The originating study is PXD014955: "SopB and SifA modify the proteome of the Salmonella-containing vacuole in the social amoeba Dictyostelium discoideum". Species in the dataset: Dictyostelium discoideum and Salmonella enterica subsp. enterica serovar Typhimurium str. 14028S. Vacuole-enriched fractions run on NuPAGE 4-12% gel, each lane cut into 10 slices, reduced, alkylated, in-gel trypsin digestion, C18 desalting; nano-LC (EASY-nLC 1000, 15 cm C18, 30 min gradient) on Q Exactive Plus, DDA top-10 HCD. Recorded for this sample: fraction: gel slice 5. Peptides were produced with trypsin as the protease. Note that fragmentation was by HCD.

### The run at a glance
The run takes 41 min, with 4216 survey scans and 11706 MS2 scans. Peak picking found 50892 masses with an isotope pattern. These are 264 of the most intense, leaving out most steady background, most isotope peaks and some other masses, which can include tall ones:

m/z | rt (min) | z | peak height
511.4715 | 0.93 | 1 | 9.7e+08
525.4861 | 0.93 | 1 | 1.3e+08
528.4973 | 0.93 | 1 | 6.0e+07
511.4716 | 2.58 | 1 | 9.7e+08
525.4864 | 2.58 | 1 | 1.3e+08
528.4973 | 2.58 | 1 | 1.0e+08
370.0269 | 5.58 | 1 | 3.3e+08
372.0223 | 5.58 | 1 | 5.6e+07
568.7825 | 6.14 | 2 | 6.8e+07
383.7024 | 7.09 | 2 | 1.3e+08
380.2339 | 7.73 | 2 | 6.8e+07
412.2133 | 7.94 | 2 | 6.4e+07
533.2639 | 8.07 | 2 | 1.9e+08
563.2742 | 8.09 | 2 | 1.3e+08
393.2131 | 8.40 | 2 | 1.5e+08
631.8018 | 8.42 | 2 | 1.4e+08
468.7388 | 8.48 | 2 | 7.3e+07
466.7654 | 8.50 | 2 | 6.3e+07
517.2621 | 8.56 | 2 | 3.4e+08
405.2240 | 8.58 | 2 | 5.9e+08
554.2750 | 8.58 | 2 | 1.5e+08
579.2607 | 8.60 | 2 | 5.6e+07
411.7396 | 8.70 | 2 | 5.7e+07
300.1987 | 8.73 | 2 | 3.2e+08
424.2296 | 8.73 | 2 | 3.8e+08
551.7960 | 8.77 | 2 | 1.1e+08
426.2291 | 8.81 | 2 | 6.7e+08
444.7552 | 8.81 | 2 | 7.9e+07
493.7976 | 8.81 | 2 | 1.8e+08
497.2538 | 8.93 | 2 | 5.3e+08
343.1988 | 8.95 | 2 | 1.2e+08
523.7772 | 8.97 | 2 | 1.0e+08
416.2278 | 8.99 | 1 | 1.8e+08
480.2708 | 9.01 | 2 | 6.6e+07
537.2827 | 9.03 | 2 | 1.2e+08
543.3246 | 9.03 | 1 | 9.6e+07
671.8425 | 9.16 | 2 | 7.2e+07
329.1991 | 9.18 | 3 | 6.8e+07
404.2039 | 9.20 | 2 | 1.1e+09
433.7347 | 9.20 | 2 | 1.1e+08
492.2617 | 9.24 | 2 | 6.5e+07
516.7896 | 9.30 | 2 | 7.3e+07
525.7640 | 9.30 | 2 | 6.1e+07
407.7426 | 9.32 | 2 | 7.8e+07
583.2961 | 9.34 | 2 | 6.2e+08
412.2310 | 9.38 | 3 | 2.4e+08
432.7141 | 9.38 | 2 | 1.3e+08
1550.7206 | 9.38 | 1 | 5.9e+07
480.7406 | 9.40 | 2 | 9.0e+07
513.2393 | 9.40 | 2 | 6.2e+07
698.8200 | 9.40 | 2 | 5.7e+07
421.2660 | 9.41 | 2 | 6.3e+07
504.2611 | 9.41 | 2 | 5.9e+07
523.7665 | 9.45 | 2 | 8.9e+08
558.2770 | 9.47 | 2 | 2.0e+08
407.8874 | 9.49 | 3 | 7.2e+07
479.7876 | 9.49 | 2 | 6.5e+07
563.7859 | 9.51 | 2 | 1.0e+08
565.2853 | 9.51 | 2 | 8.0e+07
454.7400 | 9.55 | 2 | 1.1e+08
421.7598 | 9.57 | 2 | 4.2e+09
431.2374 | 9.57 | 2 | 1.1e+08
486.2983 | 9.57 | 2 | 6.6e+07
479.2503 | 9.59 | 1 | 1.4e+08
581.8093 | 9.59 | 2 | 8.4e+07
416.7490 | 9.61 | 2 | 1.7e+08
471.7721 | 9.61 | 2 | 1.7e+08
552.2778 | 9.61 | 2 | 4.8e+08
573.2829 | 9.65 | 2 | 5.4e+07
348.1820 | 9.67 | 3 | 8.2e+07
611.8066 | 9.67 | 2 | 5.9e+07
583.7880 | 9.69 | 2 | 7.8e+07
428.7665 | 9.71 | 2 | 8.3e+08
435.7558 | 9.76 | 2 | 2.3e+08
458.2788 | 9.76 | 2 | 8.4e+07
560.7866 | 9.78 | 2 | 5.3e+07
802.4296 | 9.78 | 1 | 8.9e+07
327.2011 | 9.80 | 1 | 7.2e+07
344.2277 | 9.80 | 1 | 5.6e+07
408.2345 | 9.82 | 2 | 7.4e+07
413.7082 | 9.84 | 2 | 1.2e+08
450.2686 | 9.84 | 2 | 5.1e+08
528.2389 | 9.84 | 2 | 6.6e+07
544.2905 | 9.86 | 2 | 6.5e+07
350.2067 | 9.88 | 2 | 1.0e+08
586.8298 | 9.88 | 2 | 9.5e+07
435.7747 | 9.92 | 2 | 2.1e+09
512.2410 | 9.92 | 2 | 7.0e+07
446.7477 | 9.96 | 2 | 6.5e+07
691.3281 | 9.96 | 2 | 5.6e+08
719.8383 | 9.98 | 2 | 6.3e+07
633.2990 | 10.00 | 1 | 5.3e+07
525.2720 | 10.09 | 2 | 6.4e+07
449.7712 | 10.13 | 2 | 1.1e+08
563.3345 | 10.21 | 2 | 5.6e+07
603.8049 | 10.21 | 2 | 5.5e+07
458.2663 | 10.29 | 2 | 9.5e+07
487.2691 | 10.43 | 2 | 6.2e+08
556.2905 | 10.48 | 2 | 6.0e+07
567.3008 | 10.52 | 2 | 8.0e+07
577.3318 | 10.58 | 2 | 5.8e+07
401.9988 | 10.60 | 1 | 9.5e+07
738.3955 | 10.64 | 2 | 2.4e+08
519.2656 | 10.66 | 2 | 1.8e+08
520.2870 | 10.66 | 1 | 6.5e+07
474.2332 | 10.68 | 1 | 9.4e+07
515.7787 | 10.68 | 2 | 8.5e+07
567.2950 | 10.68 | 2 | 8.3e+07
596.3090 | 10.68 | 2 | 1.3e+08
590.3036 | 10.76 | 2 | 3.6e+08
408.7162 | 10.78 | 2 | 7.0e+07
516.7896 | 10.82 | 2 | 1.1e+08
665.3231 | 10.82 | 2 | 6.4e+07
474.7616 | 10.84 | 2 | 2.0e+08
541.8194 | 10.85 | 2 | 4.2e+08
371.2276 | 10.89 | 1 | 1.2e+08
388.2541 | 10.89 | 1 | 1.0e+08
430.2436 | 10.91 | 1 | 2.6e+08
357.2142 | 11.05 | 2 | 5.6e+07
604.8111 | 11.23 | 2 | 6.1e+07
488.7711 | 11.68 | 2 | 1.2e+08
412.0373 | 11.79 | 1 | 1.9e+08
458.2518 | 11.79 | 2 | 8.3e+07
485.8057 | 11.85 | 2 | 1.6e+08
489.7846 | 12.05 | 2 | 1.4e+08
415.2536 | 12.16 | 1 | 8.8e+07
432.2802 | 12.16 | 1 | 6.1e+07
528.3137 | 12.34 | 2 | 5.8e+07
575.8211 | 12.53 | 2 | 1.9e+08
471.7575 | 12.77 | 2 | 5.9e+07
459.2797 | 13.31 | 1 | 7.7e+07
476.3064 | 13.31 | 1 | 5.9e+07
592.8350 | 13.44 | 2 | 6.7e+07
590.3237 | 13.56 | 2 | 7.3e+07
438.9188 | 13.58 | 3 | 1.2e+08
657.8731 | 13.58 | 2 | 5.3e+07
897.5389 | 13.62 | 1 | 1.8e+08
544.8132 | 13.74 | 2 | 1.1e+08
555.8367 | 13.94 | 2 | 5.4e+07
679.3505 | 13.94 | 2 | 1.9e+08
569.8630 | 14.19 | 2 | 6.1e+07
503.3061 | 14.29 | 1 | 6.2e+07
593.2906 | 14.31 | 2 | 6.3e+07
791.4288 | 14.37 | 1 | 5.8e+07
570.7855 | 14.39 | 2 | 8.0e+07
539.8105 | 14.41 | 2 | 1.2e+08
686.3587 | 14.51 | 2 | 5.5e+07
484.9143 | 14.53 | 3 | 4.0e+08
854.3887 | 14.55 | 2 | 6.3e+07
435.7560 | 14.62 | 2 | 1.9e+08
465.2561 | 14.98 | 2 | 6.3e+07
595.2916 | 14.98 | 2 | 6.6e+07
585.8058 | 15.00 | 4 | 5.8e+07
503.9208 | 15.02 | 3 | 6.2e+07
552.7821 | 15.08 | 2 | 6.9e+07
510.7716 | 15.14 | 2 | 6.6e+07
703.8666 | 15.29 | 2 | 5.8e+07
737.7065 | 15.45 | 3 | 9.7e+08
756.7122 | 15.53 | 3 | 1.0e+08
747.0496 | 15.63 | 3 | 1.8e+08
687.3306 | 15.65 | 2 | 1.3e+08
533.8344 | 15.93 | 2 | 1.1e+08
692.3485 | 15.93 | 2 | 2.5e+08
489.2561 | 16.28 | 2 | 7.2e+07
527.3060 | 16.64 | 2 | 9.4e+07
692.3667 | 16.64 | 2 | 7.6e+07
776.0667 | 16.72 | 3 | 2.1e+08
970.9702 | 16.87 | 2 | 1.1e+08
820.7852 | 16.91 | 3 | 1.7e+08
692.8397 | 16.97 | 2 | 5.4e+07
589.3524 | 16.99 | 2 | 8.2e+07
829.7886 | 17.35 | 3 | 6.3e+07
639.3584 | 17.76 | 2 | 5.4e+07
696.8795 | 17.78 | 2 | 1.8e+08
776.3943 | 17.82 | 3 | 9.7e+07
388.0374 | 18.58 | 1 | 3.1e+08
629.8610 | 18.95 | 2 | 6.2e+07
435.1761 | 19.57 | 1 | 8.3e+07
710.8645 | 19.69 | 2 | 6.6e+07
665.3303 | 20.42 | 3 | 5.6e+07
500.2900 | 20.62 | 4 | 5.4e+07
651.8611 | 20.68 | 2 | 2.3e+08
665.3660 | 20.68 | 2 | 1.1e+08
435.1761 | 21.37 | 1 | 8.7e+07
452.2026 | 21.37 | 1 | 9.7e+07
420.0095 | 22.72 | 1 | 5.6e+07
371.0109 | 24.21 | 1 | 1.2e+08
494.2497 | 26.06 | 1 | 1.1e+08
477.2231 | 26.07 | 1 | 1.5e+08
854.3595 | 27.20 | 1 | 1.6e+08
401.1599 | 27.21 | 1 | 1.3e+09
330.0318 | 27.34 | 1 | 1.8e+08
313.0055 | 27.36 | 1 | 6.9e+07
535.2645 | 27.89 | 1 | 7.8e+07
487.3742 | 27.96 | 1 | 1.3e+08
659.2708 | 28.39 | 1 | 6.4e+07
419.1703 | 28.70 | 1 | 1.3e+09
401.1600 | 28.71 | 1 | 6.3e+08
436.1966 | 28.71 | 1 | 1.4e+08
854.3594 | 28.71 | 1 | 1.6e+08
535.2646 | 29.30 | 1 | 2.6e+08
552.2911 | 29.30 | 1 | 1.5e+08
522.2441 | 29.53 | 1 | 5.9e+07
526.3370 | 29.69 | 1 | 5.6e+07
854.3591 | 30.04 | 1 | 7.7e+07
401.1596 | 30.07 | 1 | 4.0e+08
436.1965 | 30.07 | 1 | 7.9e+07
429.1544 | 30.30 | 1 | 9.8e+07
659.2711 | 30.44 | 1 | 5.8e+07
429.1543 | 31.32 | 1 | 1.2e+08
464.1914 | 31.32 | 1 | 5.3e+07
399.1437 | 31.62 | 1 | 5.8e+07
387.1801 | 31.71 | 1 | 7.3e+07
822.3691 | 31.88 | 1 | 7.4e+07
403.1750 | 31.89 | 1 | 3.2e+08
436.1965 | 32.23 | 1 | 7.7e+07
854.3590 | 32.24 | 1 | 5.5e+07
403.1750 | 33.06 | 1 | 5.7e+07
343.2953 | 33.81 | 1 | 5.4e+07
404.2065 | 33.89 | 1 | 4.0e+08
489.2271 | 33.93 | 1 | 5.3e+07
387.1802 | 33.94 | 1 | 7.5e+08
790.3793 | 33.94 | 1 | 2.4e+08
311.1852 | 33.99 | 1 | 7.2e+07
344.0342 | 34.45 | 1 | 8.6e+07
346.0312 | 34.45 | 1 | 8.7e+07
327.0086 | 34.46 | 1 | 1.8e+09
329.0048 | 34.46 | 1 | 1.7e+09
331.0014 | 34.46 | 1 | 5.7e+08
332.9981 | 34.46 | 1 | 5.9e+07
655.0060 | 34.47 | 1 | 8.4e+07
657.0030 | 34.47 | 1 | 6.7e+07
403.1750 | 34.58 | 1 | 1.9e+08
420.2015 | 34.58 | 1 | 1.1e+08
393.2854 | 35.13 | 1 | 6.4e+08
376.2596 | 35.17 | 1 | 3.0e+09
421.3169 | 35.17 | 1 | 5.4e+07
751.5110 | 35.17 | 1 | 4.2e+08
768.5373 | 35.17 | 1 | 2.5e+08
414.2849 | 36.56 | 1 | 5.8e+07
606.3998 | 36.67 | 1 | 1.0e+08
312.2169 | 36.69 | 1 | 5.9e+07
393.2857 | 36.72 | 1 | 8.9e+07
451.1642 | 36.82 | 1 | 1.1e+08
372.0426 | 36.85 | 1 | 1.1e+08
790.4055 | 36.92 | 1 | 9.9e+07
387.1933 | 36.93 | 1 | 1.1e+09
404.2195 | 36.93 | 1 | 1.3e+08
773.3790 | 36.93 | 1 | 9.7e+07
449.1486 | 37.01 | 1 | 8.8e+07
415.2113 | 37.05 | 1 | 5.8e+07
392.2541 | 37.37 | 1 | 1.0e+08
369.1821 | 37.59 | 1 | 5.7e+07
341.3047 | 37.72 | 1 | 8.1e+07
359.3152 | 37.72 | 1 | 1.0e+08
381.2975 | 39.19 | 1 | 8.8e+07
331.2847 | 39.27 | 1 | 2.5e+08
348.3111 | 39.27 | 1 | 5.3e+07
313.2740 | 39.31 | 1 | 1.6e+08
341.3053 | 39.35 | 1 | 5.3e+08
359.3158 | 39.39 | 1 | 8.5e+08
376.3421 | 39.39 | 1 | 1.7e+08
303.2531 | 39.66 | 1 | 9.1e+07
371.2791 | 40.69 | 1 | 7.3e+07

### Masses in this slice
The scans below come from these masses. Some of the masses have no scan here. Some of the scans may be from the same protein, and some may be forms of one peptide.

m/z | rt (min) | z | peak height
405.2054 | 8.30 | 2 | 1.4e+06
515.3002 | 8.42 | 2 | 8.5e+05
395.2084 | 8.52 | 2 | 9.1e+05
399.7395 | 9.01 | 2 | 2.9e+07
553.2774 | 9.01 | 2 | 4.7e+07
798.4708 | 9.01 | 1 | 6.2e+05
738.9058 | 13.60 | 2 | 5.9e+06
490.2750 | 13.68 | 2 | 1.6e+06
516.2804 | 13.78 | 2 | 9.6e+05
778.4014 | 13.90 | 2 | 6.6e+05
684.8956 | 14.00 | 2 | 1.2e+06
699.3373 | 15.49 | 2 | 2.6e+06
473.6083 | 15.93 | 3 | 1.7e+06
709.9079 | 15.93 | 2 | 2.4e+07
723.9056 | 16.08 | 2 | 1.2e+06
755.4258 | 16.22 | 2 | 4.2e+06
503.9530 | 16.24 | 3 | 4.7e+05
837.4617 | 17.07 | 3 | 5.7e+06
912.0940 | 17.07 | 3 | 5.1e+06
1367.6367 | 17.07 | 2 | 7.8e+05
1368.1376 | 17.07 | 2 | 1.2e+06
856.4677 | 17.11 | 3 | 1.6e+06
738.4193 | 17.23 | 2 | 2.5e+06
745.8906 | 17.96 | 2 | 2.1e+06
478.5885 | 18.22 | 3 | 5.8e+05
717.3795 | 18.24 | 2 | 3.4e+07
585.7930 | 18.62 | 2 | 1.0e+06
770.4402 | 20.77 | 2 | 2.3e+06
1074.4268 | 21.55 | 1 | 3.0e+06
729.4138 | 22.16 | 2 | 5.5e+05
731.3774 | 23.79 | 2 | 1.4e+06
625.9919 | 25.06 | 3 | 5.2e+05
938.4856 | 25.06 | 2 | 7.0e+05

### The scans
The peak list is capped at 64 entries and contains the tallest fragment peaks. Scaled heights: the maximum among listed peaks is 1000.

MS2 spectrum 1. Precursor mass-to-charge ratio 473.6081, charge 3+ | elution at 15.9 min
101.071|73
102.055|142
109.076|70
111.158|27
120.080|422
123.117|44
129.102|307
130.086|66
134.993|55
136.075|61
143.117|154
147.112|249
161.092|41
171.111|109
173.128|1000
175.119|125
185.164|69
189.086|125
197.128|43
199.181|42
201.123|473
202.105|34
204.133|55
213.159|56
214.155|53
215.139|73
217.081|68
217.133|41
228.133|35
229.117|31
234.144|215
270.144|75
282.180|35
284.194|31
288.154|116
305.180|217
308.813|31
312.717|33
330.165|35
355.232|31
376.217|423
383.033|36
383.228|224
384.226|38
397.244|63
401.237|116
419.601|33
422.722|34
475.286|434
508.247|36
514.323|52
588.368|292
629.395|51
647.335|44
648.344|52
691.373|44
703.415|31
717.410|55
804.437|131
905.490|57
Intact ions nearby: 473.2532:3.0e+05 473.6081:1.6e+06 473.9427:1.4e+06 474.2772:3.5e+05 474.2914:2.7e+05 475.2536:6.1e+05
Assignments: 147.112 (y1) | 234.144 (y2) | 305.180 (y3) | 376.217 (y4) | 475.286 (y5) | 588.368 (y6) | 717.410 (y7) | 804.437 (y8) | 905.490 (y9) | 201.123 (b2) | 288.154 (b3) | 401.237 (b4) | 514.323 (b5) | 129.102 (y1-H2O) | 130.086 (y1-NH3) | 270.144 (b3-H2O) | 383.228 (b4-H2O) | 173.128 (a2) | 143.117 (int(VA-CO)) | 161.092 (int(TS-CO)) | 171.111 (int(VA)) | 185.164 (int(IV-CO)) | 189.086 (int(TS)) | 197.128 (int(IT-H2O)) | 213.159 (int(IV)) | 215.139 (int(IT)) | 217.081 (int(SE)) | 284.194 (int(IVA)) | 330.165 (int(SEI)) | 355.232 (int(IVAA)) | 102.055 (immonium E)
Candidates: {"TVSLITSEIVAASK": "near certain, 99%"}
Source protein: Mitochondrial-processing peptidase subunit alpha-2 (mppA2, Q54F93)

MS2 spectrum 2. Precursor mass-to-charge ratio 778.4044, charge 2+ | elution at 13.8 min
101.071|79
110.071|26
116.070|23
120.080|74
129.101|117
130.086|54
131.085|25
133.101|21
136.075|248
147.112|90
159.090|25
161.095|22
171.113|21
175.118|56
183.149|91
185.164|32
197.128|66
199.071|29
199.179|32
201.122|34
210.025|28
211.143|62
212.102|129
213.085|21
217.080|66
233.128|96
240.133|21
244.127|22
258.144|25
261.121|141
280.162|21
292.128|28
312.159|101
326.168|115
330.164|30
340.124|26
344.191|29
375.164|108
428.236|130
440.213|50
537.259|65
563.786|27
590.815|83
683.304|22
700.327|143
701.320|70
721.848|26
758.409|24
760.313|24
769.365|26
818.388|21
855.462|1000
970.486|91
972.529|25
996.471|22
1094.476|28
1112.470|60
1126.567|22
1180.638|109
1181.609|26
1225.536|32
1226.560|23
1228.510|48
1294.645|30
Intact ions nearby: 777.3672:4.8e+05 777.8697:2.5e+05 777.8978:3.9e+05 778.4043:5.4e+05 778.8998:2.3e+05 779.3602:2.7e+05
Assignments: 175.118 (y1) | 758.409 (y7) | 855.462 (y8) | 428.236 (y8++) | 970.486 (y9) | 1180.638 (y11) | 590.815 (y11++) | 261.121 (b2) | 375.164 (b3) | 700.327 (b6) | 683.304 (b6-NH3) | 233.128 (a2) | 183.149 (int(PL-CO)) | 201.122 (int(VT)) | 211.143 (int(PL)) | 212.102 (int(PN)) | 213.085 (int(DP)) | 326.168 (int(PLD)) | 440.213 (int(NPLD)) | 101.071 (immonium Q) | 136.075 (immonium Y)
Candidates: {"YPNPLDPPSVTQAR selected as M+1": "likely, 75%", "another sequence or form": "long shot, 25%"}
Source protein: Peptidase S28 family protein (DDB_G0289749, Q54H23), if the peptide is right

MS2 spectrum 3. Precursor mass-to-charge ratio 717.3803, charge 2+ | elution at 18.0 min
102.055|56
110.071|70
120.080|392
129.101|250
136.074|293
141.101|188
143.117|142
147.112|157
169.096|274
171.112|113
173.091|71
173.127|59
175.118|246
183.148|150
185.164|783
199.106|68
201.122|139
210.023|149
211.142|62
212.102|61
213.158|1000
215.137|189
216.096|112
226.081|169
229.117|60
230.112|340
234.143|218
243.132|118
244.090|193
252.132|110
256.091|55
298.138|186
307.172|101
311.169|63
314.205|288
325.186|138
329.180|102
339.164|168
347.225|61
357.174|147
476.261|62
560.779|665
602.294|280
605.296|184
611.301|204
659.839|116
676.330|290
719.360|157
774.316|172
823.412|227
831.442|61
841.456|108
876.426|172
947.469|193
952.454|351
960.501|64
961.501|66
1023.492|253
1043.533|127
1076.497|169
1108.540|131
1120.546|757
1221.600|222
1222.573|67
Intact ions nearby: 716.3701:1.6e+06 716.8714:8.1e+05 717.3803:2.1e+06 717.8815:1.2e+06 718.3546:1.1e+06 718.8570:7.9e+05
Assignments: 147.112 (y1) | 234.143 (y2) | 347.225 (y3) | 823.412 (y7) | 952.454 (y8) | 1023.492 (y9) | 1120.546 (y10) | 560.779 (y10++) | 1221.600 (y11) | 611.301 (y11++) | 213.158 (b2) | 314.205 (b3) | 129.101 (y1-H2O) | 602.294 (y11-H2O++) | 185.164 (a2) | 141.101 (int(PA-CO)) | 169.096 (int(PA)) | 171.112 (int(TP-CO)) | 173.127 (int(IS-CO)) | 199.106 (int(TP)) | 201.122 (int(IS)) | 215.137 (int(LT)) | 243.132 (int(EI)) | 298.138 (int(PAE)) | 102.055 (immonium E) | 120.080 (immonium F)
Candidates: {"VLTPAEFAEEISK": "near certain, 99%"}
Source protein: Mitochondrial-processing peptidase subunit alpha-2 (mppA2, Q54F93)

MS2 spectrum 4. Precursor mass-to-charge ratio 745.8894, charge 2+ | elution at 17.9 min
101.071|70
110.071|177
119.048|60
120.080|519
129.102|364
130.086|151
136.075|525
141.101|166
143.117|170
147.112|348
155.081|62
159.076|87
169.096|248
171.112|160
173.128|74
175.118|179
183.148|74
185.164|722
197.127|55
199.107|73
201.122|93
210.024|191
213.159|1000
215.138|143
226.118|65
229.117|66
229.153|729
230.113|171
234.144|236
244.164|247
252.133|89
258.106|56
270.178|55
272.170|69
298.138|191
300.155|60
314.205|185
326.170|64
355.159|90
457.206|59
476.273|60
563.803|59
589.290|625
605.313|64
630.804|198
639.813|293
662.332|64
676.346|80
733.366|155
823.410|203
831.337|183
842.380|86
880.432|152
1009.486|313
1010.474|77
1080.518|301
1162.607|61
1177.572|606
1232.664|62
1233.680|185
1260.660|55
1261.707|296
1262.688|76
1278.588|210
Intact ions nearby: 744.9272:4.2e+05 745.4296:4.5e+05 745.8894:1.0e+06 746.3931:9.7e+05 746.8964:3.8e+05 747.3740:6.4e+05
Against scan 3, the neutral mass is about 57.02 Da heavier. The peaks in common include that scan's b2, b3, y1 and y2. Moved by the same mass, divided by the ion's charge: that scan's y7 to 880.432, y8 to 1009.486, y9 to 1080.518, y10 to 1177.572, y10++ to 589.290.
Assignments: 147.112 (y1) | 234.144 (y2) | 476.273 (y4) | 662.332 (y5) | 733.366 (y6) | 880.432 (y7) | 1009.486 (y8) | 1080.518 (y9) | 1177.572 (y10) | 589.290 (y10++) | 639.813 (y11++) | 213.159 (b2) | 314.205 (b3) | 129.102 (y1-H2O) | 130.086 (y1-NH3) | 630.804 (y11-H2O++) | 185.164 (a2) | 141.101 (int(PA-CO)) | 169.096 (int(PA)) | 171.112 (int(TP-CO)) | 173.128 (int(IS-CO)) | 197.127 (int(LT-H2O)) | 199.107 (int(TP)) | 201.122 (int(IS)) | 215.138 (int(LT)) | 230.113 (int(AE(+57.02)-CO)) | 258.106 (int(AE(+57.02))) | 298.138 (int(PAE)) | 120.080 (immonium F)
Candidates: {"VLTPAEFAE(+57.02)EISK": "toss-up, 50%", "VLTPAE(+57.02)FAEEISK": "long shot, 15%", "another sequence or form": "long shot, 35%"}
The fragments leave the site open.
Source protein: Mitochondrial-processing peptidase subunit alpha-2 (mppA2, Q54F93), if the peptide is right

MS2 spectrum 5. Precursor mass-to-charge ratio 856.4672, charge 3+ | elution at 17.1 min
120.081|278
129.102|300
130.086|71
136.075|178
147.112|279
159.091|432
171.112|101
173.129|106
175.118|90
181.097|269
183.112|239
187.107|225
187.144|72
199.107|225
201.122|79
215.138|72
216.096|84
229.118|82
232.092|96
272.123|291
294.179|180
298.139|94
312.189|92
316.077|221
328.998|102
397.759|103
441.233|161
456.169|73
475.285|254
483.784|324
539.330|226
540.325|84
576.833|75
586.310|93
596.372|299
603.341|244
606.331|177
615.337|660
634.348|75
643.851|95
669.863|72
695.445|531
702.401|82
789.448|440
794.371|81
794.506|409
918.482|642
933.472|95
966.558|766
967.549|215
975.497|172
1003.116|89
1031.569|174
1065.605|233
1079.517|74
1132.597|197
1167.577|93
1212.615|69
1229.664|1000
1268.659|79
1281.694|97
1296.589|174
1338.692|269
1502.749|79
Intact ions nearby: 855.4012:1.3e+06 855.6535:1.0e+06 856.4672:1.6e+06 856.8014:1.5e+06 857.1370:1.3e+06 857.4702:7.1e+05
Assignments: 147.112 (y1) | 475.285 (y4) | 603.341 (y5) | 702.401 (y6) | 789.448 (y7) | 918.482 (y8) | 1031.569 (y9) | 1229.664 (y11) | 615.337 (y11++) | 1502.749 (y14) | 596.372 (b5) | 695.445 (b6) | 794.506 (b7) | 397.759 (b7++) | 966.558 (b9) | 483.784 (b9++) | 576.833 (b11++) | 634.348 (b12++) | 669.863 (b13++) | 129.102 (y1-H2O) | 130.086 (y1-NH3) | 586.310 (y5-NH3) | 606.331 (y11-H2O++) | 171.112 (int(PT-CO)) | 181.097 (int(PT-H2O)) | 187.107 (int(VS)) | 187.144 (int(TL-CO)) | 199.107 (int(PT)) | 215.138 (int(TL)) | 216.096 (int(QS)) | 272.123 (int(VGD)) | 294.179 (int(PTL-H2O)) | 312.189 (int(PTL)) | 441.233 (int(PTIE))
Candidates: {"(+57.02)-KPTLVVVGDVSDAPTIESVQSQLK": "toss-up, 40%", "K(+57.02)PTLVVVGDVSDAPTIESVQSQLK": "long shot, 5%", "another sequence or form": "toss-up, 55%"}
The fragments leave the site open.
Source protein: Mitochondrial-processing peptidase subunit alpha-2 (mppA2, Q54F93), if the peptide is right

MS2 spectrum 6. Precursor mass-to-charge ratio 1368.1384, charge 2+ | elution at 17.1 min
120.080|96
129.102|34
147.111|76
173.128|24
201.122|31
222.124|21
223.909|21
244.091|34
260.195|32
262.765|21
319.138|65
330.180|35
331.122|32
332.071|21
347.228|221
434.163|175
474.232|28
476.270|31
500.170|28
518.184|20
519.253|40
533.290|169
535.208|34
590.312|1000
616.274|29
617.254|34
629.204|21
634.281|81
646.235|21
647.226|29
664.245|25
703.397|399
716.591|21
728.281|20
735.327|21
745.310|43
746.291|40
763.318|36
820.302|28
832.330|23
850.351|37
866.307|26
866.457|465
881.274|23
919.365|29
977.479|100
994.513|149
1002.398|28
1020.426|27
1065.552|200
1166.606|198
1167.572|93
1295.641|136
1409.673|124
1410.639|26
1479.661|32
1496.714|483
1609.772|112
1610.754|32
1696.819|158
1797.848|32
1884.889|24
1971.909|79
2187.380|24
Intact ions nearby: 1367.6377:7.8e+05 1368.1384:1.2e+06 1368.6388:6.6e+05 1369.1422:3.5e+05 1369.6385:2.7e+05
Assignments: 147.111 (y1) | 260.195 (y2) | 347.228 (y3) | 476.270 (y4) | 533.290 (y5) | 590.312 (y6) | 703.397 (y7) | 866.457 (y8) | 994.513 (y9) | 1065.552 (y10) | 1166.606 (y11) | 1295.641 (y12) | 1409.673 (y13) | 1496.714 (y14) | 1696.819 (y16) | 1884.889 (y18) | 201.122 (b2) | 519.253 (b5) | 634.281 (b6) | 763.318 (b7) | 850.351 (b8) | 129.102 (y1-H2O) | 977.479 (y9-NH3) | 330.180 (b3-H2O) | 616.274 (b6-H2O) | 617.254 (b6-NH3) | 745.310 (b7-H2O) | 746.291 (b7-NH3) | 832.330 (b8-H2O) | 919.365 (b9-H2O) | 1020.426 (b10-H2O) | 173.128 (a2) | 735.327 (a7) | 244.091 (int(NE)) | 319.138 (int(FGN)) | 331.122 (int(SNE)) | 434.163 (int(FGND)) | 120.080 (immonium F)
Candidates: {"VTFGNDESSTSISNETAQYIGGESLK selected as M+1": "near certain, 99%"}
Source protein: Mitochondrial-processing peptidase subunit alpha-2 (mppA2, Q54F93)

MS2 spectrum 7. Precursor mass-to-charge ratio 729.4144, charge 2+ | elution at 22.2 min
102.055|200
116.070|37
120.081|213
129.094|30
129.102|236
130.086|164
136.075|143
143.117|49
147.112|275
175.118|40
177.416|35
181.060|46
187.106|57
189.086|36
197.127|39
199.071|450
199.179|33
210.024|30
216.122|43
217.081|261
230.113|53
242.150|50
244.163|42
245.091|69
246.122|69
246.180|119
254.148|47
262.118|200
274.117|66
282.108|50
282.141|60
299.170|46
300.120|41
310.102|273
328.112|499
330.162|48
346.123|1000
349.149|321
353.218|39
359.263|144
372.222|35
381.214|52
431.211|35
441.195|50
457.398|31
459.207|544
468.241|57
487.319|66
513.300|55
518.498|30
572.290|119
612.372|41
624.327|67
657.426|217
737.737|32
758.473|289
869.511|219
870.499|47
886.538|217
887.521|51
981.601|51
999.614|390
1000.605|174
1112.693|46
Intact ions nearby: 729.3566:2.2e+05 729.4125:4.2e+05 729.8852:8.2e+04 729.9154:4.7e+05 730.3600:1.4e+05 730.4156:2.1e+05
Assignments: 147.112 (y1) | 246.180 (y2) | 359.263 (y3) | 487.319 (y4) | 657.426 (y6) | 758.473 (y7) | 886.538 (y8) | 999.614 (y9) | 1112.693 (y10) | 217.081 (b2) | 346.123 (b3) | 459.207 (b4) | 572.290 (b5) | 129.102 (y1-H2O) | 130.086 (y1-NH3) | 869.511 (y8-NH3) | 981.601 (y9-H2O) | 612.372 (y11-H2O++) | 199.071 (b2-H2O) | 328.112 (b3-H2O) | 441.195 (b4-H2O) | 102.055 (a1) | 189.086 (a2) | 431.211 (a4) | 230.113 (int(QT)) | 242.150 (int(LQ)) | 299.170 (int(GLQ)) | 330.162 (int(SEI))
Candidates: {"(+42.01)-SSEILQTGLQLVK": "near certain, 99%"}
Source protein: Arrestin domain-containing protein E (adcE, Q55GN8)

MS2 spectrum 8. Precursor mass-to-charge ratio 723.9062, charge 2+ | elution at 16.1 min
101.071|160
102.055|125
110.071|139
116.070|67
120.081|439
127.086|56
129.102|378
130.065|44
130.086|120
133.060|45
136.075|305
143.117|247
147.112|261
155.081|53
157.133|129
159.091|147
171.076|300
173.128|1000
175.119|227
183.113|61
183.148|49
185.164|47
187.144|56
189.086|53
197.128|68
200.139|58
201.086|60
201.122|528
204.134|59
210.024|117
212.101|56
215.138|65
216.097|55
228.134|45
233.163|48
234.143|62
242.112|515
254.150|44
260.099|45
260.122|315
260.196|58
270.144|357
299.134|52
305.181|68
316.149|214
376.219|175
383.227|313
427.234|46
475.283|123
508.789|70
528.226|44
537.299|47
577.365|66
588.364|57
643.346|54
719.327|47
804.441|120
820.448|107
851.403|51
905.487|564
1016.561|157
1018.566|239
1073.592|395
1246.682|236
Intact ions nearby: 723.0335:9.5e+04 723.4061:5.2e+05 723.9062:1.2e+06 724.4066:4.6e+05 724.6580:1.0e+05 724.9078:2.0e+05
Against scan 1, the neutral mass is about 28.00 Da heavier. Shared peaks include that scan's y1, y2, y3, y4, y5, y6, y8 and y9. Moved by the same mass: scan 1's b3 to 316.149.
Assignments: 147.112 (y1) | 234.143 (y2) | 305.181 (y3) | 376.219 (y4) | 475.283 (y5) | 588.364 (y6) | 804.441 (y8) | 905.487 (y9) | 1018.566 (y10) | 1246.682 (y12) | 201.122 (b2) | 316.149 (b3) | 129.102 (y1-H2O) | 130.086 (y1-NH3) | 183.113 (b2-H2O) | 173.128 (a2) | 102.055 (immonium E)
Candidates: {"TVS(+27.99)LITSEIVAASK": "very likely, 85%", "another sequence or form": "long shot, 15%"}
Source protein: Mitochondrial-processing peptidase subunit alpha-2 (mppA2, Q54F93)

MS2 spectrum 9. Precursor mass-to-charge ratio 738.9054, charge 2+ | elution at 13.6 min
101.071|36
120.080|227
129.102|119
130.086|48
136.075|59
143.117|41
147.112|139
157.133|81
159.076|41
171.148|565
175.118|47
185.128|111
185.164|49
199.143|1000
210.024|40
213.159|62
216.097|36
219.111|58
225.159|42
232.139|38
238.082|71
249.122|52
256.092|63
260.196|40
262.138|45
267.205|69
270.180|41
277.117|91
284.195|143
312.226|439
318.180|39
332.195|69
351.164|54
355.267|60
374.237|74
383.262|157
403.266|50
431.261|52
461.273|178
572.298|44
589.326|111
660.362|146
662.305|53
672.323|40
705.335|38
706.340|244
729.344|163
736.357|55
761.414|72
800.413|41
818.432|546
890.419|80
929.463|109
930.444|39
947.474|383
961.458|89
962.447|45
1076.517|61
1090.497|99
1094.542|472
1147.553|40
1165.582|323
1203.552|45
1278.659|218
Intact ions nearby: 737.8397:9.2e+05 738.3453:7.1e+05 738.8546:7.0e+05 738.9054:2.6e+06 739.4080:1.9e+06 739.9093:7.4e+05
Assignments: 147.112 (y1) | 260.196 (y2) | 374.237 (y3) | 461.273 (y4) | 589.326 (y5) | 660.362 (y6) | 761.414 (y7) | 818.432 (y8) | 947.474 (y9) | 1094.542 (y10) | 1165.582 (y11) | 1278.659 (y12) | 199.143 (b2) | 312.226 (b3) | 383.262 (b4) | 129.102 (y1-H2O) | 130.086 (y1-NH3) | 572.298 (y5-NH3) | 800.413 (y8-H2O) | 929.463 (y9-H2O) | 930.444 (y9-NH3) | 1076.517 (y10-H2O) | 171.148 (a2) | 355.267 (a4) | 157.133 (int(LA-CO)) | 159.076 (int(GT)) | 185.128 (int(LA)) | 185.164 (int(VL-CO)) | 213.159 (int(VL)) | 216.097 (int(QS)) | 219.111 (int(AF)) | 249.122 (int(FE-CO)) | 277.117 (int(FE)) | 284.195 (int(VLA)) | 332.195 (int(LAF)) | 431.261 (int(VLAF)) | 101.071 (immonium Q) | 120.080 (immonium F)
Candidates: {"VVLAFEGTAQSNIK": "near certain, 99%"}
Source protein: Mitochondrial-processing peptidase subunit alpha-2 (mppA2, Q54F93)

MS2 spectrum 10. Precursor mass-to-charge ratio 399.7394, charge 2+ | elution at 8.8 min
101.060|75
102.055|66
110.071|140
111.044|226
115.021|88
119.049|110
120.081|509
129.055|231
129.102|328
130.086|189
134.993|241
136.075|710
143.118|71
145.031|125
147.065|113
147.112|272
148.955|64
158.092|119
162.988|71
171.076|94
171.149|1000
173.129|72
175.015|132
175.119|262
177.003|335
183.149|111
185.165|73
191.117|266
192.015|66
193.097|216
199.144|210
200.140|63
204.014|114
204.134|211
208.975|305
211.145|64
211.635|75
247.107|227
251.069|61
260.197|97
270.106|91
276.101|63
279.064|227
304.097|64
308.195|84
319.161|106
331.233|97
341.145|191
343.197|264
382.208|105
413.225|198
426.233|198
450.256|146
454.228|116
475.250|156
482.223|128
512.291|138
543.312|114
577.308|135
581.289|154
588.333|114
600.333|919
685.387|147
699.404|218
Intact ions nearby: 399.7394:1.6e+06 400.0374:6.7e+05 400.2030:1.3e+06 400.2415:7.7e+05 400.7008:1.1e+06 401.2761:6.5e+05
Assignments: 147.112 (y1) | 260.197 (y2) | 331.233 (y3) | 543.312 (y5) | 600.333 (y6) | 699.404 (y7) | 199.144 (b2) | 129.102 (y1-H2O) | 130.086 (y1-NH3) | 171.149 (a2) | 270.106 (int(GPD)) | 341.145 (int(GPDA))
Candidates: {"VVGPDALK": "very likely, 90%"}
Source protein: Iron-sulfur cluster assembly factor IBA57 homolog, mitochondrial (caf17, Q54NS1)

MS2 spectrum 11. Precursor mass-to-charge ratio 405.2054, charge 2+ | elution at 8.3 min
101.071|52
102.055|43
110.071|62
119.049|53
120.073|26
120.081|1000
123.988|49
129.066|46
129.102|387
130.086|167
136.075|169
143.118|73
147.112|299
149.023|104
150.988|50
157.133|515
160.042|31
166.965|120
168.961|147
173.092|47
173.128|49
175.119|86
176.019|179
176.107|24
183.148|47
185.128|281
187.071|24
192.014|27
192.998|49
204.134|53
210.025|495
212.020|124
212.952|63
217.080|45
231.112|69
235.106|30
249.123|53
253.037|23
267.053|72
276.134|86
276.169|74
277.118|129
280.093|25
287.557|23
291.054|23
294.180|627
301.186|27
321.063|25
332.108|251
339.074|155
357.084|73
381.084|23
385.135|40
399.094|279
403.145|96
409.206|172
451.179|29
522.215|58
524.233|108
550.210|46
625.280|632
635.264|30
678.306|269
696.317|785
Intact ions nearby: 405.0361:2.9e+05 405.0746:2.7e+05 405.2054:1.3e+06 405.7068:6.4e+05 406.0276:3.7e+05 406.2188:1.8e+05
Assignments: 147.112 (y1) | 294.180 (y2) | 409.206 (y3) | 524.233 (y4) | 625.280 (y5) | 696.317 (y6) | 185.128 (b2) | 129.102 (y1-H2O) | 130.086 (y1-NH3) | 276.169 (y2-H2O) | 678.306 (y6-H2O) | 157.133 (a2) | 173.092 (int(AT)) | 217.080 (int(TD)) | 332.108 (int(TDD)) | 403.145 (int(ATDD)) | 120.081 (immonium F)
Candidates: {"LATDDFK": "very likely, 95%"}
Source protein: Peptidase S28 family protein (DDB_G0289749, Q54H23)

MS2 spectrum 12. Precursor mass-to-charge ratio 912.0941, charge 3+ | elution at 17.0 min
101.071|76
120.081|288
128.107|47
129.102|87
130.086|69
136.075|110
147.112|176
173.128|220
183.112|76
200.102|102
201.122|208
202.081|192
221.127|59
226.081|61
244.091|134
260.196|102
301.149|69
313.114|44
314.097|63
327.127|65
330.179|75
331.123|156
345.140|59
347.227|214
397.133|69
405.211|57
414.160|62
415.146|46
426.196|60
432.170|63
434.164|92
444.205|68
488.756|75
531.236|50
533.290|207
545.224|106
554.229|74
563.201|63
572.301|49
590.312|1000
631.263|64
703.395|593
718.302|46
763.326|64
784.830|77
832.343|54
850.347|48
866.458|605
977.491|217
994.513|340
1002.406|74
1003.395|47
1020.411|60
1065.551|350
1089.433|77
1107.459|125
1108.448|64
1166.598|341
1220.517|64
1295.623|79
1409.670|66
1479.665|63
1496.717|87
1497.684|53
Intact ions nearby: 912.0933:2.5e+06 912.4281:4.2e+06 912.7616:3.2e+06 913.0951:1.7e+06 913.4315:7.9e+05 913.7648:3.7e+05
Assignments: 147.112 (y1) | 260.196 (y2) | 347.227 (y3) | 533.290 (y5) | 590.312 (y6) | 703.395 (y7) | 866.458 (y8) | 994.513 (y9) | 1065.551 (y10) | 1166.598 (y11) | 1496.717 (y14) | 201.122 (b2) | 405.211 (b4) | 763.326 (b7) | 850.347 (b8) | 129.102 (y1-H2O) | 130.086 (y1-NH3) | 572.301 (y6-H2O) | 977.491 (y9-NH3) | 488.756 (y9-H2O++) | 183.112 (b2-H2O) | 330.179 (b3-H2O) | 832.343 (b8-H2O) | 1107.459 (b11-H2O) | 173.128 (a2) | 200.102 (int(AQ)) | 202.081 (int(SN)) | 226.081 (int(NE-H2O)) | 244.091 (int(NE)) | 301.149 (int(TAQ)) | 313.114 (int(SNE-H2O)) | 327.127 (int(NET-H2O)) | 331.123 (int(SNE)) | 345.140 (int(NET)) | 432.170 (int(SNET)) | 434.164 (int(FGND)) | 444.205 (int(ISNE)) | 101.071 (immonium Q) | 120.081 (immonium F) | 136.075 (immonium Y)
Candidates: {"VTFGNDESSTSISNETAQYIGGESLK": "near certain, 99%"}
Source protein: Mitochondrial-processing peptidase subunit alpha-2 (mppA2, Q54F93)

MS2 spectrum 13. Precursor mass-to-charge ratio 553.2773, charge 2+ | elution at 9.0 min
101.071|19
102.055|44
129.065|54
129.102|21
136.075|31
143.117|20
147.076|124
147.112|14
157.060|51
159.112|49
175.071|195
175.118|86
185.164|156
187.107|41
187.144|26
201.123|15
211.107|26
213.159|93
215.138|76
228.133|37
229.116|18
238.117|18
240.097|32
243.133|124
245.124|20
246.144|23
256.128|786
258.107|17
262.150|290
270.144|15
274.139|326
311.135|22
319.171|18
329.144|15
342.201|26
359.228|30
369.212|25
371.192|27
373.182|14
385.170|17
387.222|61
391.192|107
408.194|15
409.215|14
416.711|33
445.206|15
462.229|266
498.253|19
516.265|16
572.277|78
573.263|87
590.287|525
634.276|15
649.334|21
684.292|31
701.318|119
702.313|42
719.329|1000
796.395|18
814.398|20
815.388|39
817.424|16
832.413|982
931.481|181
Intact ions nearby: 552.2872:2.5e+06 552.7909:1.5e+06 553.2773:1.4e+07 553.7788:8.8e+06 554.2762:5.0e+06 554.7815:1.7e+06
Assignments: 175.118 (y1) | 262.150 (y2) | 391.192 (y3) | 462.229 (y4) | 590.287 (y5) | 719.329 (y6) | 832.413 (y7) | 416.711 (y7++) | 931.481 (y8) | 175.071 (b2) | 274.139 (b3) | 387.222 (b4) | 516.265 (b5) | 245.124 (y2-NH3) | 373.182 (y3-H2O) | 445.206 (y4-NH3) | 572.277 (y5-H2O) | 573.263 (y5-NH3) | 701.318 (y6-H2O) | 814.398 (y7-H2O) | 815.388 (y7-NH3) | 408.194 (y7-NH3++) | 157.060 (b2-H2O) | 256.128 (b3-H2O) | 369.212 (b4-H2O) | 498.253 (b5-H2O) | 147.076 (a2) | 246.144 (a3) | 359.228 (a4) | 159.112 (int(SV-CO)) | 185.164 (int(VL-CO)) | 187.107 (int(SV)) | 213.159 (int(VL)) | 215.138 (int(LE-CO)) | 240.097 (int(EQ-H2O)) | 243.133 (int(LE)) | 258.107 (int(EQ)) | 311.135 (int(EQA-H2O)) | 329.144 (int(EQA)) | 342.201 (int(VLE)) | 371.192 (int(LEQ)) | 101.071 (immonium Q) | 102.055 (immonium E)
Candidates: {"SSVLEQAESR": "near certain, 99%"}
Source protein: Mitochondrial-processing peptidase subunit alpha-2 (mppA2, Q54F93)

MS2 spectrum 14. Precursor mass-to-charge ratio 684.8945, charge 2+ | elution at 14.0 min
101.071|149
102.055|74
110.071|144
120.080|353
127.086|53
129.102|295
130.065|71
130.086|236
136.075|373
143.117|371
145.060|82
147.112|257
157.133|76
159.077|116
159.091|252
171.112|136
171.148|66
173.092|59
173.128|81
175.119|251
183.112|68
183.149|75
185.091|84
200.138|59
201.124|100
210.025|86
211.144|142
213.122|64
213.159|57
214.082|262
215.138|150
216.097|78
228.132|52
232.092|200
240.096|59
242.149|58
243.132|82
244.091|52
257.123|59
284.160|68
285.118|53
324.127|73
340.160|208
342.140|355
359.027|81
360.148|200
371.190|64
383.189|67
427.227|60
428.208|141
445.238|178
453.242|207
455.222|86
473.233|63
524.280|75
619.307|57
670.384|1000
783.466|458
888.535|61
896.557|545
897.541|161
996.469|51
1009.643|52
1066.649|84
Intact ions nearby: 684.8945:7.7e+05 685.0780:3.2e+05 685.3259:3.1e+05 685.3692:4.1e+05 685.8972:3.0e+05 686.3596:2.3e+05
Assignments: 147.112 (y1) | 670.384 (y6) | 783.466 (y7) | 896.557 (y8) | 1009.643 (y9) | 1066.649 (y10) | 145.060 (b2) | 232.092 (b3) | 360.148 (b5) | 473.233 (b6) | 129.102 (y1-H2O) | 130.086 (y1-NH3) | 200.138 (y2-H2O) | 201.124 (y2-NH3) | 214.082 (b3-H2O) | 285.118 (b4-H2O) | 342.140 (b5-H2O) | 455.222 (b6-H2O) | 445.238 (a6) | 143.117 (int(GI-CO)) | 159.077 (int(SA)) | 171.112 (int(GI)) | 183.149 (int(LP-CO)) | 211.144 (int(LP)) | 216.097 (int(GSA)) | 242.149 (int(QL)) | 340.160 (int(PNQ)) | 427.227 (int(NQLA)) | 453.242 (int(LPNQ)) | 524.280 (int(PNQLA)) | 101.071 (immonium Q)
Candidates: {"SGSAGILLPNQLAK": "near certain, 99%"}
Source protein: Probable 4-coumarate--CoA ligase 1 (4cl1, Q54P77)

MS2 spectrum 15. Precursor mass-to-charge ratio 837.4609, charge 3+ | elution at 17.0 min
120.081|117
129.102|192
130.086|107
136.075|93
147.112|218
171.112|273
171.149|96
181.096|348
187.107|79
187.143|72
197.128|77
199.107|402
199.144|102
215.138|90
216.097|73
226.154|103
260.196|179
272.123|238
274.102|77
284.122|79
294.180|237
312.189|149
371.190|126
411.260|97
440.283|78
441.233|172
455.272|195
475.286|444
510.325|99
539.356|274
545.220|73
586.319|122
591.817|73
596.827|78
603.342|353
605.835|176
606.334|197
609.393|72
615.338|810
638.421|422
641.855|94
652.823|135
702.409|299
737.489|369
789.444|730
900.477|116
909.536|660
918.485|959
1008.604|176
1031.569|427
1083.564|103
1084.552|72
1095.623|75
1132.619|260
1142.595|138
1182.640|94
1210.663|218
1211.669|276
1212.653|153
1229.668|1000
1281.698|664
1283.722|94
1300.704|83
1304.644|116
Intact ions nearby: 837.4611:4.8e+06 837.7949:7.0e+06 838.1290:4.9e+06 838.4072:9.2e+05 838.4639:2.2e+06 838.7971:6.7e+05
Assignments: 147.112 (y1) | 260.196 (y2) | 475.286 (y4) | 603.342 (y5) | 702.409 (y6) | 789.444 (y7) | 918.485 (y8) | 1031.569 (y9) | 1132.619 (y10) | 1229.668 (y11) | 615.338 (y11++) | 1300.704 (y12) | 226.154 (b2) | 440.283 (b4) | 539.356 (b5) | 638.421 (b6) | 737.489 (b7) | 909.536 (b9) | 455.272 (b9++) | 1008.604 (b10) | 1210.663 (b12) | 605.835 (b12++) | 1281.698 (b13) | 1182.640 (b23++) | 129.102 (y1-H2O) | 130.086 (y1-NH3) | 586.319 (y5-NH3) | 900.477 (y8-H2O) | 1212.653 (y11-NH3) | 606.334 (y11-H2O++) | 641.855 (y12-H2O++) | 596.827 (b12-H2O++) | 171.112 (int(PT-CO)) | 171.149 (int(VV-CO)) | 181.096 (int(PT-H2O)) | 187.107 (int(VS)) | 187.143 (int(TL-CO)) | 197.128 (int(TL-H2O)) | 199.107 (int(PT)) | 199.144 (int(VV)) | 215.138 (int(TL)) | 216.097 (int(QS)) | 272.123 (int(VGD)) | 274.102 (int(SDA)) | 284.122 (int(DAP)) | 294.180 (int(PTL-H2O)) | 312.189 (int(PTL)) | 371.190 (int(VVGD)) | 411.260 (int(PTLV)) | 441.233 (int(PTIE)) | 510.325 (int(PTLVV)) | 609.393 (int(PTLVVV)) | 1211.669 (b12 isotope)
Candidates: {"KPTLVVVGDVSDAPTIESVQSQLK": "near certain, 99%"}
Source protein: Mitochondrial-processing peptidase subunit alpha-2 (mppA2, Q54F93)

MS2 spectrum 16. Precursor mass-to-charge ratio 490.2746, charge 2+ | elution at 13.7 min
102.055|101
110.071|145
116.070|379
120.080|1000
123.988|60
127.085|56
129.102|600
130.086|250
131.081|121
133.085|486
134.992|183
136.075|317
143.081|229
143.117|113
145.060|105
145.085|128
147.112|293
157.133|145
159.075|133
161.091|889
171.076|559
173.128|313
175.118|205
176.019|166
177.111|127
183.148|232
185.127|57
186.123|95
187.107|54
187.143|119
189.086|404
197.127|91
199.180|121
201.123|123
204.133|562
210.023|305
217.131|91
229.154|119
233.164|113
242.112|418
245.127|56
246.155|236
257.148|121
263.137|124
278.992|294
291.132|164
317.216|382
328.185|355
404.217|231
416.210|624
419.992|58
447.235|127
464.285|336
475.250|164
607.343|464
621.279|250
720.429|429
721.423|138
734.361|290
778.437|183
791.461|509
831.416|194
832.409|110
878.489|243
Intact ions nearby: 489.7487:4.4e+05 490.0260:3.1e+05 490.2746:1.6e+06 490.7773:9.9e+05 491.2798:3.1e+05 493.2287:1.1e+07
Assignments: 147.112 (y1) | 204.133 (y2) | 317.216 (y3) | 464.285 (y4) | 607.343 (y5) | 720.429 (y6) | 791.461 (y7) | 878.489 (y8) | 189.086 (b2) | 129.102 (y1-H2O) | 130.086 (y1-NH3) | 186.123 (y2-H2O) | 187.107 (y2-NH3) | 171.076 (b2-H2O) | 242.112 (b3-H2O) | 161.091 (a2) | 131.081 (int(SA-CO)) | 157.133 (int(AL-CO)) | 159.075 (int(SA)) | 185.127 (int(AL)) | 229.154 (int(LE(+14.02)-CO)) | 257.148 (int(LE(+14.02))) | 263.137 (int(E(+14.02)F-CO)) | 291.132 (int(E(+14.02)F)) | 328.185 (int(ALE(+14.02))) | 404.217 (int(LE(+14.02)F)) | 475.250 (int(ALE(+14.02)F)) | 120.080 (immonium F)
Candidates: {"TSALE(+14.02)FIGK": "very likely, 90%"}
Source protein: Mitochondrial-processing peptidase subunit alpha-2 (mppA2, Q54F93)

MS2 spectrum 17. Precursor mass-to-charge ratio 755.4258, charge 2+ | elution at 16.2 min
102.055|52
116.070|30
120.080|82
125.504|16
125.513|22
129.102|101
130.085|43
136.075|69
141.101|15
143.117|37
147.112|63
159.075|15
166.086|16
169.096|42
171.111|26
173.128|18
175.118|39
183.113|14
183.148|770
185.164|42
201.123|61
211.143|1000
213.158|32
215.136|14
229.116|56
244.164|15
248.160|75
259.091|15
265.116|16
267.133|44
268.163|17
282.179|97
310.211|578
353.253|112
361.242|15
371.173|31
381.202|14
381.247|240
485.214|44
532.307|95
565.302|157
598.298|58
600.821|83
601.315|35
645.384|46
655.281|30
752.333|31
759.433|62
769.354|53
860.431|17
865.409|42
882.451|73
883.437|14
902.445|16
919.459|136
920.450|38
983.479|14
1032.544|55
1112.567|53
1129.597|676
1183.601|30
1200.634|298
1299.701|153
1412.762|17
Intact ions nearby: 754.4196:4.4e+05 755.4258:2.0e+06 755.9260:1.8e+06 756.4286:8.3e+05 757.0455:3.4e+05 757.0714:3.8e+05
Assignments: 147.112 (y1) | 248.160 (y2) | 361.242 (y3) | 532.307 (y5) | 645.384 (y6) | 759.433 (y7) | 919.459 (y8) | 1032.544 (y9) | 1129.597 (y10) | 565.302 (y10++) | 1200.634 (y11) | 600.821 (y11++) | 1299.701 (y12) | 211.143 (b2) | 310.211 (b3) | 381.247 (b4) | 129.102 (y1-H2O) | 130.085 (y1-NH3) | 1112.567 (y10-NH3) | 1183.601 (y11-NH3) | 183.148 (a2) | 353.253 (a4) | 141.101 (int(AP-CO)) | 143.117 (int(VA-CO)) | 169.096 (int(AP)) | 171.111 (int(VA)) | 185.164 (int(LV-CO)) | 213.158 (int(LV)) | 215.136 (int(IT)) | 268.163 (int(VAP)) | 282.179 (int(API)) | 371.173 (int(PIC(+57.02))) | 485.214 (int(PIC(+57.02)N)) | 598.298 (int(PIC(+57.02)NL))
Candidates: {"PLVAPIC(+57.02)NLGNITK": "near certain, 99%"}
Source protein: Mitochondrial-processing peptidase subunit alpha-2 (mppA2, Q54F93)

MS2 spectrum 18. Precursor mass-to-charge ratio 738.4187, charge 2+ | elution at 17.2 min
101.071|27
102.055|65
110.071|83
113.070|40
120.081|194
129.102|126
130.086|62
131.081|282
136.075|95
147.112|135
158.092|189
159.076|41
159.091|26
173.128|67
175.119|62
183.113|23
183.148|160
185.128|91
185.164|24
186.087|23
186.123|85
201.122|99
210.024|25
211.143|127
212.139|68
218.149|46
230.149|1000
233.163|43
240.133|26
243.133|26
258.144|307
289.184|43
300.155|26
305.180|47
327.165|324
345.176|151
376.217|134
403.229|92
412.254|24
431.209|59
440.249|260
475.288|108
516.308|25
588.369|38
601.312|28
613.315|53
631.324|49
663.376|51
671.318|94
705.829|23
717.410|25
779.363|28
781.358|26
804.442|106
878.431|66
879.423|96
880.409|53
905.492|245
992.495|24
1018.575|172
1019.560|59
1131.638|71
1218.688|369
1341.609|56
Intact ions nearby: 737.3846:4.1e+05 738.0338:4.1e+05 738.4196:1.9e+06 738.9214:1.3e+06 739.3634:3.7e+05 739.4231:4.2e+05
Relative to scan 1, the neutral mass is about 57.02 Da heavier. The peaks in common include that scan's y1, y3, y4, y5, y6, y7, y8 and y9. Moved by the same mass: scan 1's b2 to 258.144, b3 to 345.176.
Assignments: 147.112 (y1) | 305.180 (y3) | 376.217 (y4) | 475.288 (y5) | 588.369 (y6) | 717.410 (y7) | 804.442 (y8) | 905.492 (y9) | 1018.575 (y10) | 1218.688 (y12) | 159.076 (b1) | 258.144 (b2) | 345.176 (b3) | 129.102 (y1-H2O) | 130.086 (y1-NH3) | 240.133 (b2-H2O) | 327.165 (b3-H2O) | 440.249 (b4-H2O) | 131.081 (a1) | 230.149 (a2) | 173.128 (int(SL-CO)) | 183.113 (int(SL-H2O)) | 201.122 (int(SL)) | 243.133 (int(EI)) | 431.209 (int(ITSE)) | 102.055 (immonium E)
Candidates: {"(+57.02)-TVSLITSEIVAASK": "likely, 80%", "another sequence or form": "long shot, 20%"}
Source protein: Mitochondrial-processing peptidase subunit alpha-2 (mppA2, Q54F93), if the peptide is right

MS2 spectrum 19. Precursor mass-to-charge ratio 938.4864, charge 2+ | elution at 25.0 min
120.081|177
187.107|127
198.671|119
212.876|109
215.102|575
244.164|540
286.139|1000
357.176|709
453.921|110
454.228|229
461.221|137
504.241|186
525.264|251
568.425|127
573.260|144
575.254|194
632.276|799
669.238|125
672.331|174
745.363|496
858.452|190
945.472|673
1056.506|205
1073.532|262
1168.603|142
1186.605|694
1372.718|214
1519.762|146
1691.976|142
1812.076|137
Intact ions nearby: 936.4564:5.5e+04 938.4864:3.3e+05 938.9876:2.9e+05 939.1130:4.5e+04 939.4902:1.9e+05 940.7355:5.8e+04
Assignments: 244.164 (y2) | 461.221 (y4) | 575.254 (y5) | 632.276 (y6) | 745.363 (y7) | 858.452 (y8) | 945.472 (y9) | 1073.532 (y10) | 1186.605 (y11) | 1372.718 (y13) | 1519.762 (y14) | 215.102 (b2) | 286.139 (b3) | 357.176 (b4) | 504.241 (b5) | 1056.506 (y10-NH3) | 1168.603 (y11-H2O) | 573.260 (b6-H2O) | 672.331 (b7-H2O) | 187.107 (a2) | 120.081 (immonium F)
Candidates: {"DVAAFSVLQSILGNGC(+57.02)PK": "near certain, 99%"}
Source protein: Mitochondrial-processing peptidase subunit alpha-2 (mppA2, Q54F93)

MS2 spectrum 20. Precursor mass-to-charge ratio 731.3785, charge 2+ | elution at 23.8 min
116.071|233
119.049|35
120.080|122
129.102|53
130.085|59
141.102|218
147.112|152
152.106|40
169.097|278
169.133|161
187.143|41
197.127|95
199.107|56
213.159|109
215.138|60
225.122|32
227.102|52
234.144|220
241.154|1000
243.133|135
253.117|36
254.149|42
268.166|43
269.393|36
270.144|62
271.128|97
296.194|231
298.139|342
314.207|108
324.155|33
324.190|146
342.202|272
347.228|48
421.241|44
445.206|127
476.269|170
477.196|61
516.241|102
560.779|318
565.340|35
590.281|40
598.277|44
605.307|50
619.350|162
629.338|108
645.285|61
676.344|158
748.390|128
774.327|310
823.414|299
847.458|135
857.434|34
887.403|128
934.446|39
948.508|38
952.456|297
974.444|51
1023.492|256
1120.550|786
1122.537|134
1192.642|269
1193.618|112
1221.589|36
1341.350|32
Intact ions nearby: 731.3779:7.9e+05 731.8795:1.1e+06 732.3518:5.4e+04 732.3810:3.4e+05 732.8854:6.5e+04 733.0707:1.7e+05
Relative to scan 3, this peptide measures about 28.00 Da heavier. The peaks in common include scan 3's y2, y3, y7, y8, y9, y10, y10++ and y11. Moved by the same mass: scan 3's b2 to 241.154, b3 to 342.202.
Assignments: 147.112 (y1) | 234.144 (y2) | 347.228 (y3) | 476.269 (y4) | 605.307 (y5) | 676.344 (y6) | 823.414 (y7) | 952.456 (y8) | 1023.492 (y9) | 1120.550 (y10) | 560.779 (y10++) | 1221.589 (y11) | 241.154 (b2) | 342.202 (b3) | 857.434 (b8) | 129.102 (y1-H2O) | 130.085 (y1-NH3) | 934.446 (y8-H2O) | 324.190 (b3-H2O) | 421.241 (b4-H2O) | 213.159 (a2) | 314.207 (a3) | 141.102 (int(PA-CO)) | 169.097 (int(PA)) | 187.143 (int(LT-CO)) | 197.127 (int(LT-H2O)) | 199.107 (int(TP)) | 215.138 (int(LT)) | 225.122 (int(EI-H2O)) | 243.133 (int(EI)) | 270.144 (int(TPA)) | 298.139 (int(PAE)) | 445.206 (int(PAEF)) | 477.196 (int(EFAE)) | 516.241 (int(PAEFA)) | 645.285 (int(PAEFAE)) | 120.080 (immonium F)
Candidates: {"(+27.99)-VLTPAEFAEEISK": "very likely, 85%", "another sequence or form": "long shot, 15%"}
Source protein: Mitochondrial-processing peptidase subunit alpha-2 (mppA2, Q54F93)

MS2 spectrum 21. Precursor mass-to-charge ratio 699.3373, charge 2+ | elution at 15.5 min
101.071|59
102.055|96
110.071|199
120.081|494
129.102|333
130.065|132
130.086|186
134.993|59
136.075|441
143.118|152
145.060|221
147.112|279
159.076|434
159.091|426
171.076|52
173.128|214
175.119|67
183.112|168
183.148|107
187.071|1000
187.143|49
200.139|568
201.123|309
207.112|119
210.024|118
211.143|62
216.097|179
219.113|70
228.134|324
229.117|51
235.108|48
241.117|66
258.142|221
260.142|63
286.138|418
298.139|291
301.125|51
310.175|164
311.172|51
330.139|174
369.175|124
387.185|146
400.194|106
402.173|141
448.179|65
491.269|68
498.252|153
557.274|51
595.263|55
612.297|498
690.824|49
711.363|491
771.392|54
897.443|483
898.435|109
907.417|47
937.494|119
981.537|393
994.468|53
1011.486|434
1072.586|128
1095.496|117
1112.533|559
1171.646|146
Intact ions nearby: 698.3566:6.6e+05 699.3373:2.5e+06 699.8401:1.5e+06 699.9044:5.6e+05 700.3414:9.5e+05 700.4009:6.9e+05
Assignments: 147.112 (y1) | 310.175 (y2) | 498.252 (y4) | 612.297 (y5) | 711.363 (y6) | 897.443 (y7) | 1011.486 (y8) | 1112.533 (y9) | 187.071 (b2) | 286.138 (b3) | 387.185 (b4) | 129.102 (y1-H2O) | 130.086 (y1-NH3) | 994.468 (y8-NH3) | 1095.496 (y9-NH3) | 369.175 (b4-H2O) | 159.076 (a2) | 258.142 (a3) | 690.824 (precursor-NH3++) | 173.128 (int(VT-CO)) | 183.112 (int(VT-H2O)) | 201.123 (int(VT)) | 216.097 (int(TN)) | 400.194 (int(NWV)) | 402.173 (int(TNW)) | 136.075 (immonium Y) | 159.091 (immonium W)
Candidates: {"DAVTNWVNSTYK": "near certain, 99%"}
Source protein: Mitochondrial-processing peptidase subunit alpha-2 (mppA2, Q54F93)

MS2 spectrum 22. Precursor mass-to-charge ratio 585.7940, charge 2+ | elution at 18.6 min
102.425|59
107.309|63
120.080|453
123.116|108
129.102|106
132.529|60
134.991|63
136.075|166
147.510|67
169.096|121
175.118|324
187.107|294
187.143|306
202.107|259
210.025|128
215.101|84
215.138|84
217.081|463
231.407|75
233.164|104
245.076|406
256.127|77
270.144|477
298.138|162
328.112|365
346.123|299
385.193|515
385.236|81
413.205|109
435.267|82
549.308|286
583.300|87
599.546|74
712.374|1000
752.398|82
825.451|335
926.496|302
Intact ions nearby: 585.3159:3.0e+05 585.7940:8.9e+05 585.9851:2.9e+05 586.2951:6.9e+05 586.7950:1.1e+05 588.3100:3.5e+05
Assignments: 175.118 (y1) | 435.267 (y3) | 549.308 (y4) | 712.374 (y5) | 825.451 (y6) | 926.496 (y7) | 245.076 (b2) | 346.123 (b3) | 328.112 (b3-H2O) | 217.081 (a2) | 187.143 (int(TI-CO)) | 215.138 (int(TI)) | 120.080 (immonium F) | 136.075 (immonium Y)
Candidates: {"DETIYNLFR": "near certain, 98%"}
Source protein: Iron-sulfur cluster assembly factor IBA57 homolog, mitochondrial (caf17, Q54NS1)

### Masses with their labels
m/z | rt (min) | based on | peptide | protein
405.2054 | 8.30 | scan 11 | LATDDFK | Peptidase S28 family protein (Q54H23)
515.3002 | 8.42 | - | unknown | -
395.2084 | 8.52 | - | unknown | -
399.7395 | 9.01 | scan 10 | VVGPDALK | caf17
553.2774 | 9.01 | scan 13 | SSVLEQAESR | mppA2
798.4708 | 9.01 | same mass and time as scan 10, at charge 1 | VVGPDALK | caf17
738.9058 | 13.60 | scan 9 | VVLAFEGTAQSNIK | mppA2
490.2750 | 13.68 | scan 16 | TSALE(+14.02)FIGK | mppA2
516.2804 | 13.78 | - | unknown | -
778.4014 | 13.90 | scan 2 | YPNPLDPPSVTQAR selected as M+1 (uncertain) | Peptidase S28 family protein (Q54H23), if the peptide is right
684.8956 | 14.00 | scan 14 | SGSAGILLPNQLAK | 4cl1
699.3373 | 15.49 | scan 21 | DAVTNWVNSTYK | mppA2
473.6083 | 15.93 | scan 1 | TVSLITSEIVAASK | mppA2
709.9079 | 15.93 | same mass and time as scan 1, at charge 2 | TVSLITSEIVAASK | mppA2
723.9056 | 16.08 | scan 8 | TVS(+27.99)LITSEIVAASK | mppA2
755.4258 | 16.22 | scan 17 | PLVAPIC(+57.02)NLGNITK | mppA2
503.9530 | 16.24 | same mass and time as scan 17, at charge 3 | PLVAPIC(+57.02)NLGNITK | mppA2
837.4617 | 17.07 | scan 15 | KPTLVVVGDVSDAPTIESVQSQLK | mppA2
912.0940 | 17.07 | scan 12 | VTFGNDESSTSISNETAQYIGGESLK | mppA2
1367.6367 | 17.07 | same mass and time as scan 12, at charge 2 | VTFGNDESSTSISNETAQYIGGESLK | mppA2
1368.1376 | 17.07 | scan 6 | VTFGNDESSTSISNETAQYIGGESLK selected as M+1 | mppA2
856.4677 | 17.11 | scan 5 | (+57.02)-KPTLVVVGDVSDAPTIESVQSQLK (only a guess) | mppA2, if the peptide is right
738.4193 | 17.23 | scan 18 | (+57.02)-TVSLITSEIVAASK (uncertain) | mppA2, if the peptide is right
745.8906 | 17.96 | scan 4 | VLTPAEFAE(+57.02)EISK (uncertain) | mppA2, if the peptide is right
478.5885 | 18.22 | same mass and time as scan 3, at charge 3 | VLTPAEFAEEISK | mppA2
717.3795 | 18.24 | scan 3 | VLTPAEFAEEISK | mppA2
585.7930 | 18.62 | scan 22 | DETIYNLFR | caf17
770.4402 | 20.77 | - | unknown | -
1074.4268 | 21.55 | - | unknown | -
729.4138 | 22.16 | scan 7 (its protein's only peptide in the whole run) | (+42.01)-SSEILQTGLQLVK | adcE (rests on one peptide)
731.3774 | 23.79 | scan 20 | (+27.99)-VLTPAEFAEEISK | mppA2
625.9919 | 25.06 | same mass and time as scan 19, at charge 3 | DVAAFSVLQSILGNGC(+57.02)PK | mppA2
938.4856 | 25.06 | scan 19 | DVAAFSVLQSILGNGC(+57.02)PK | mppA2

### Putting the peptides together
- Scans 1, 3, 6, 8, 9, 12, 13, 15, 16, 17, 19, 20 and 21: 10 peptides of Mitochondrial-processing peptidase subunit alpha-2 (mppA2, Q54F93). These scans cover residues 175-200, 223-248, 256-287, 338-351, 366-384, 392-404 and 421-444 of its 445 residues. Scans 4, 5 and 18 may belong here too.
- Scans 10 and 22: 2 peptides of Iron-sulfur cluster assembly factor IBA57 homolog, mitochondrial (caf17, Q54NS1). These scans cover residues 25-32 and 198-206 of its 408 residues.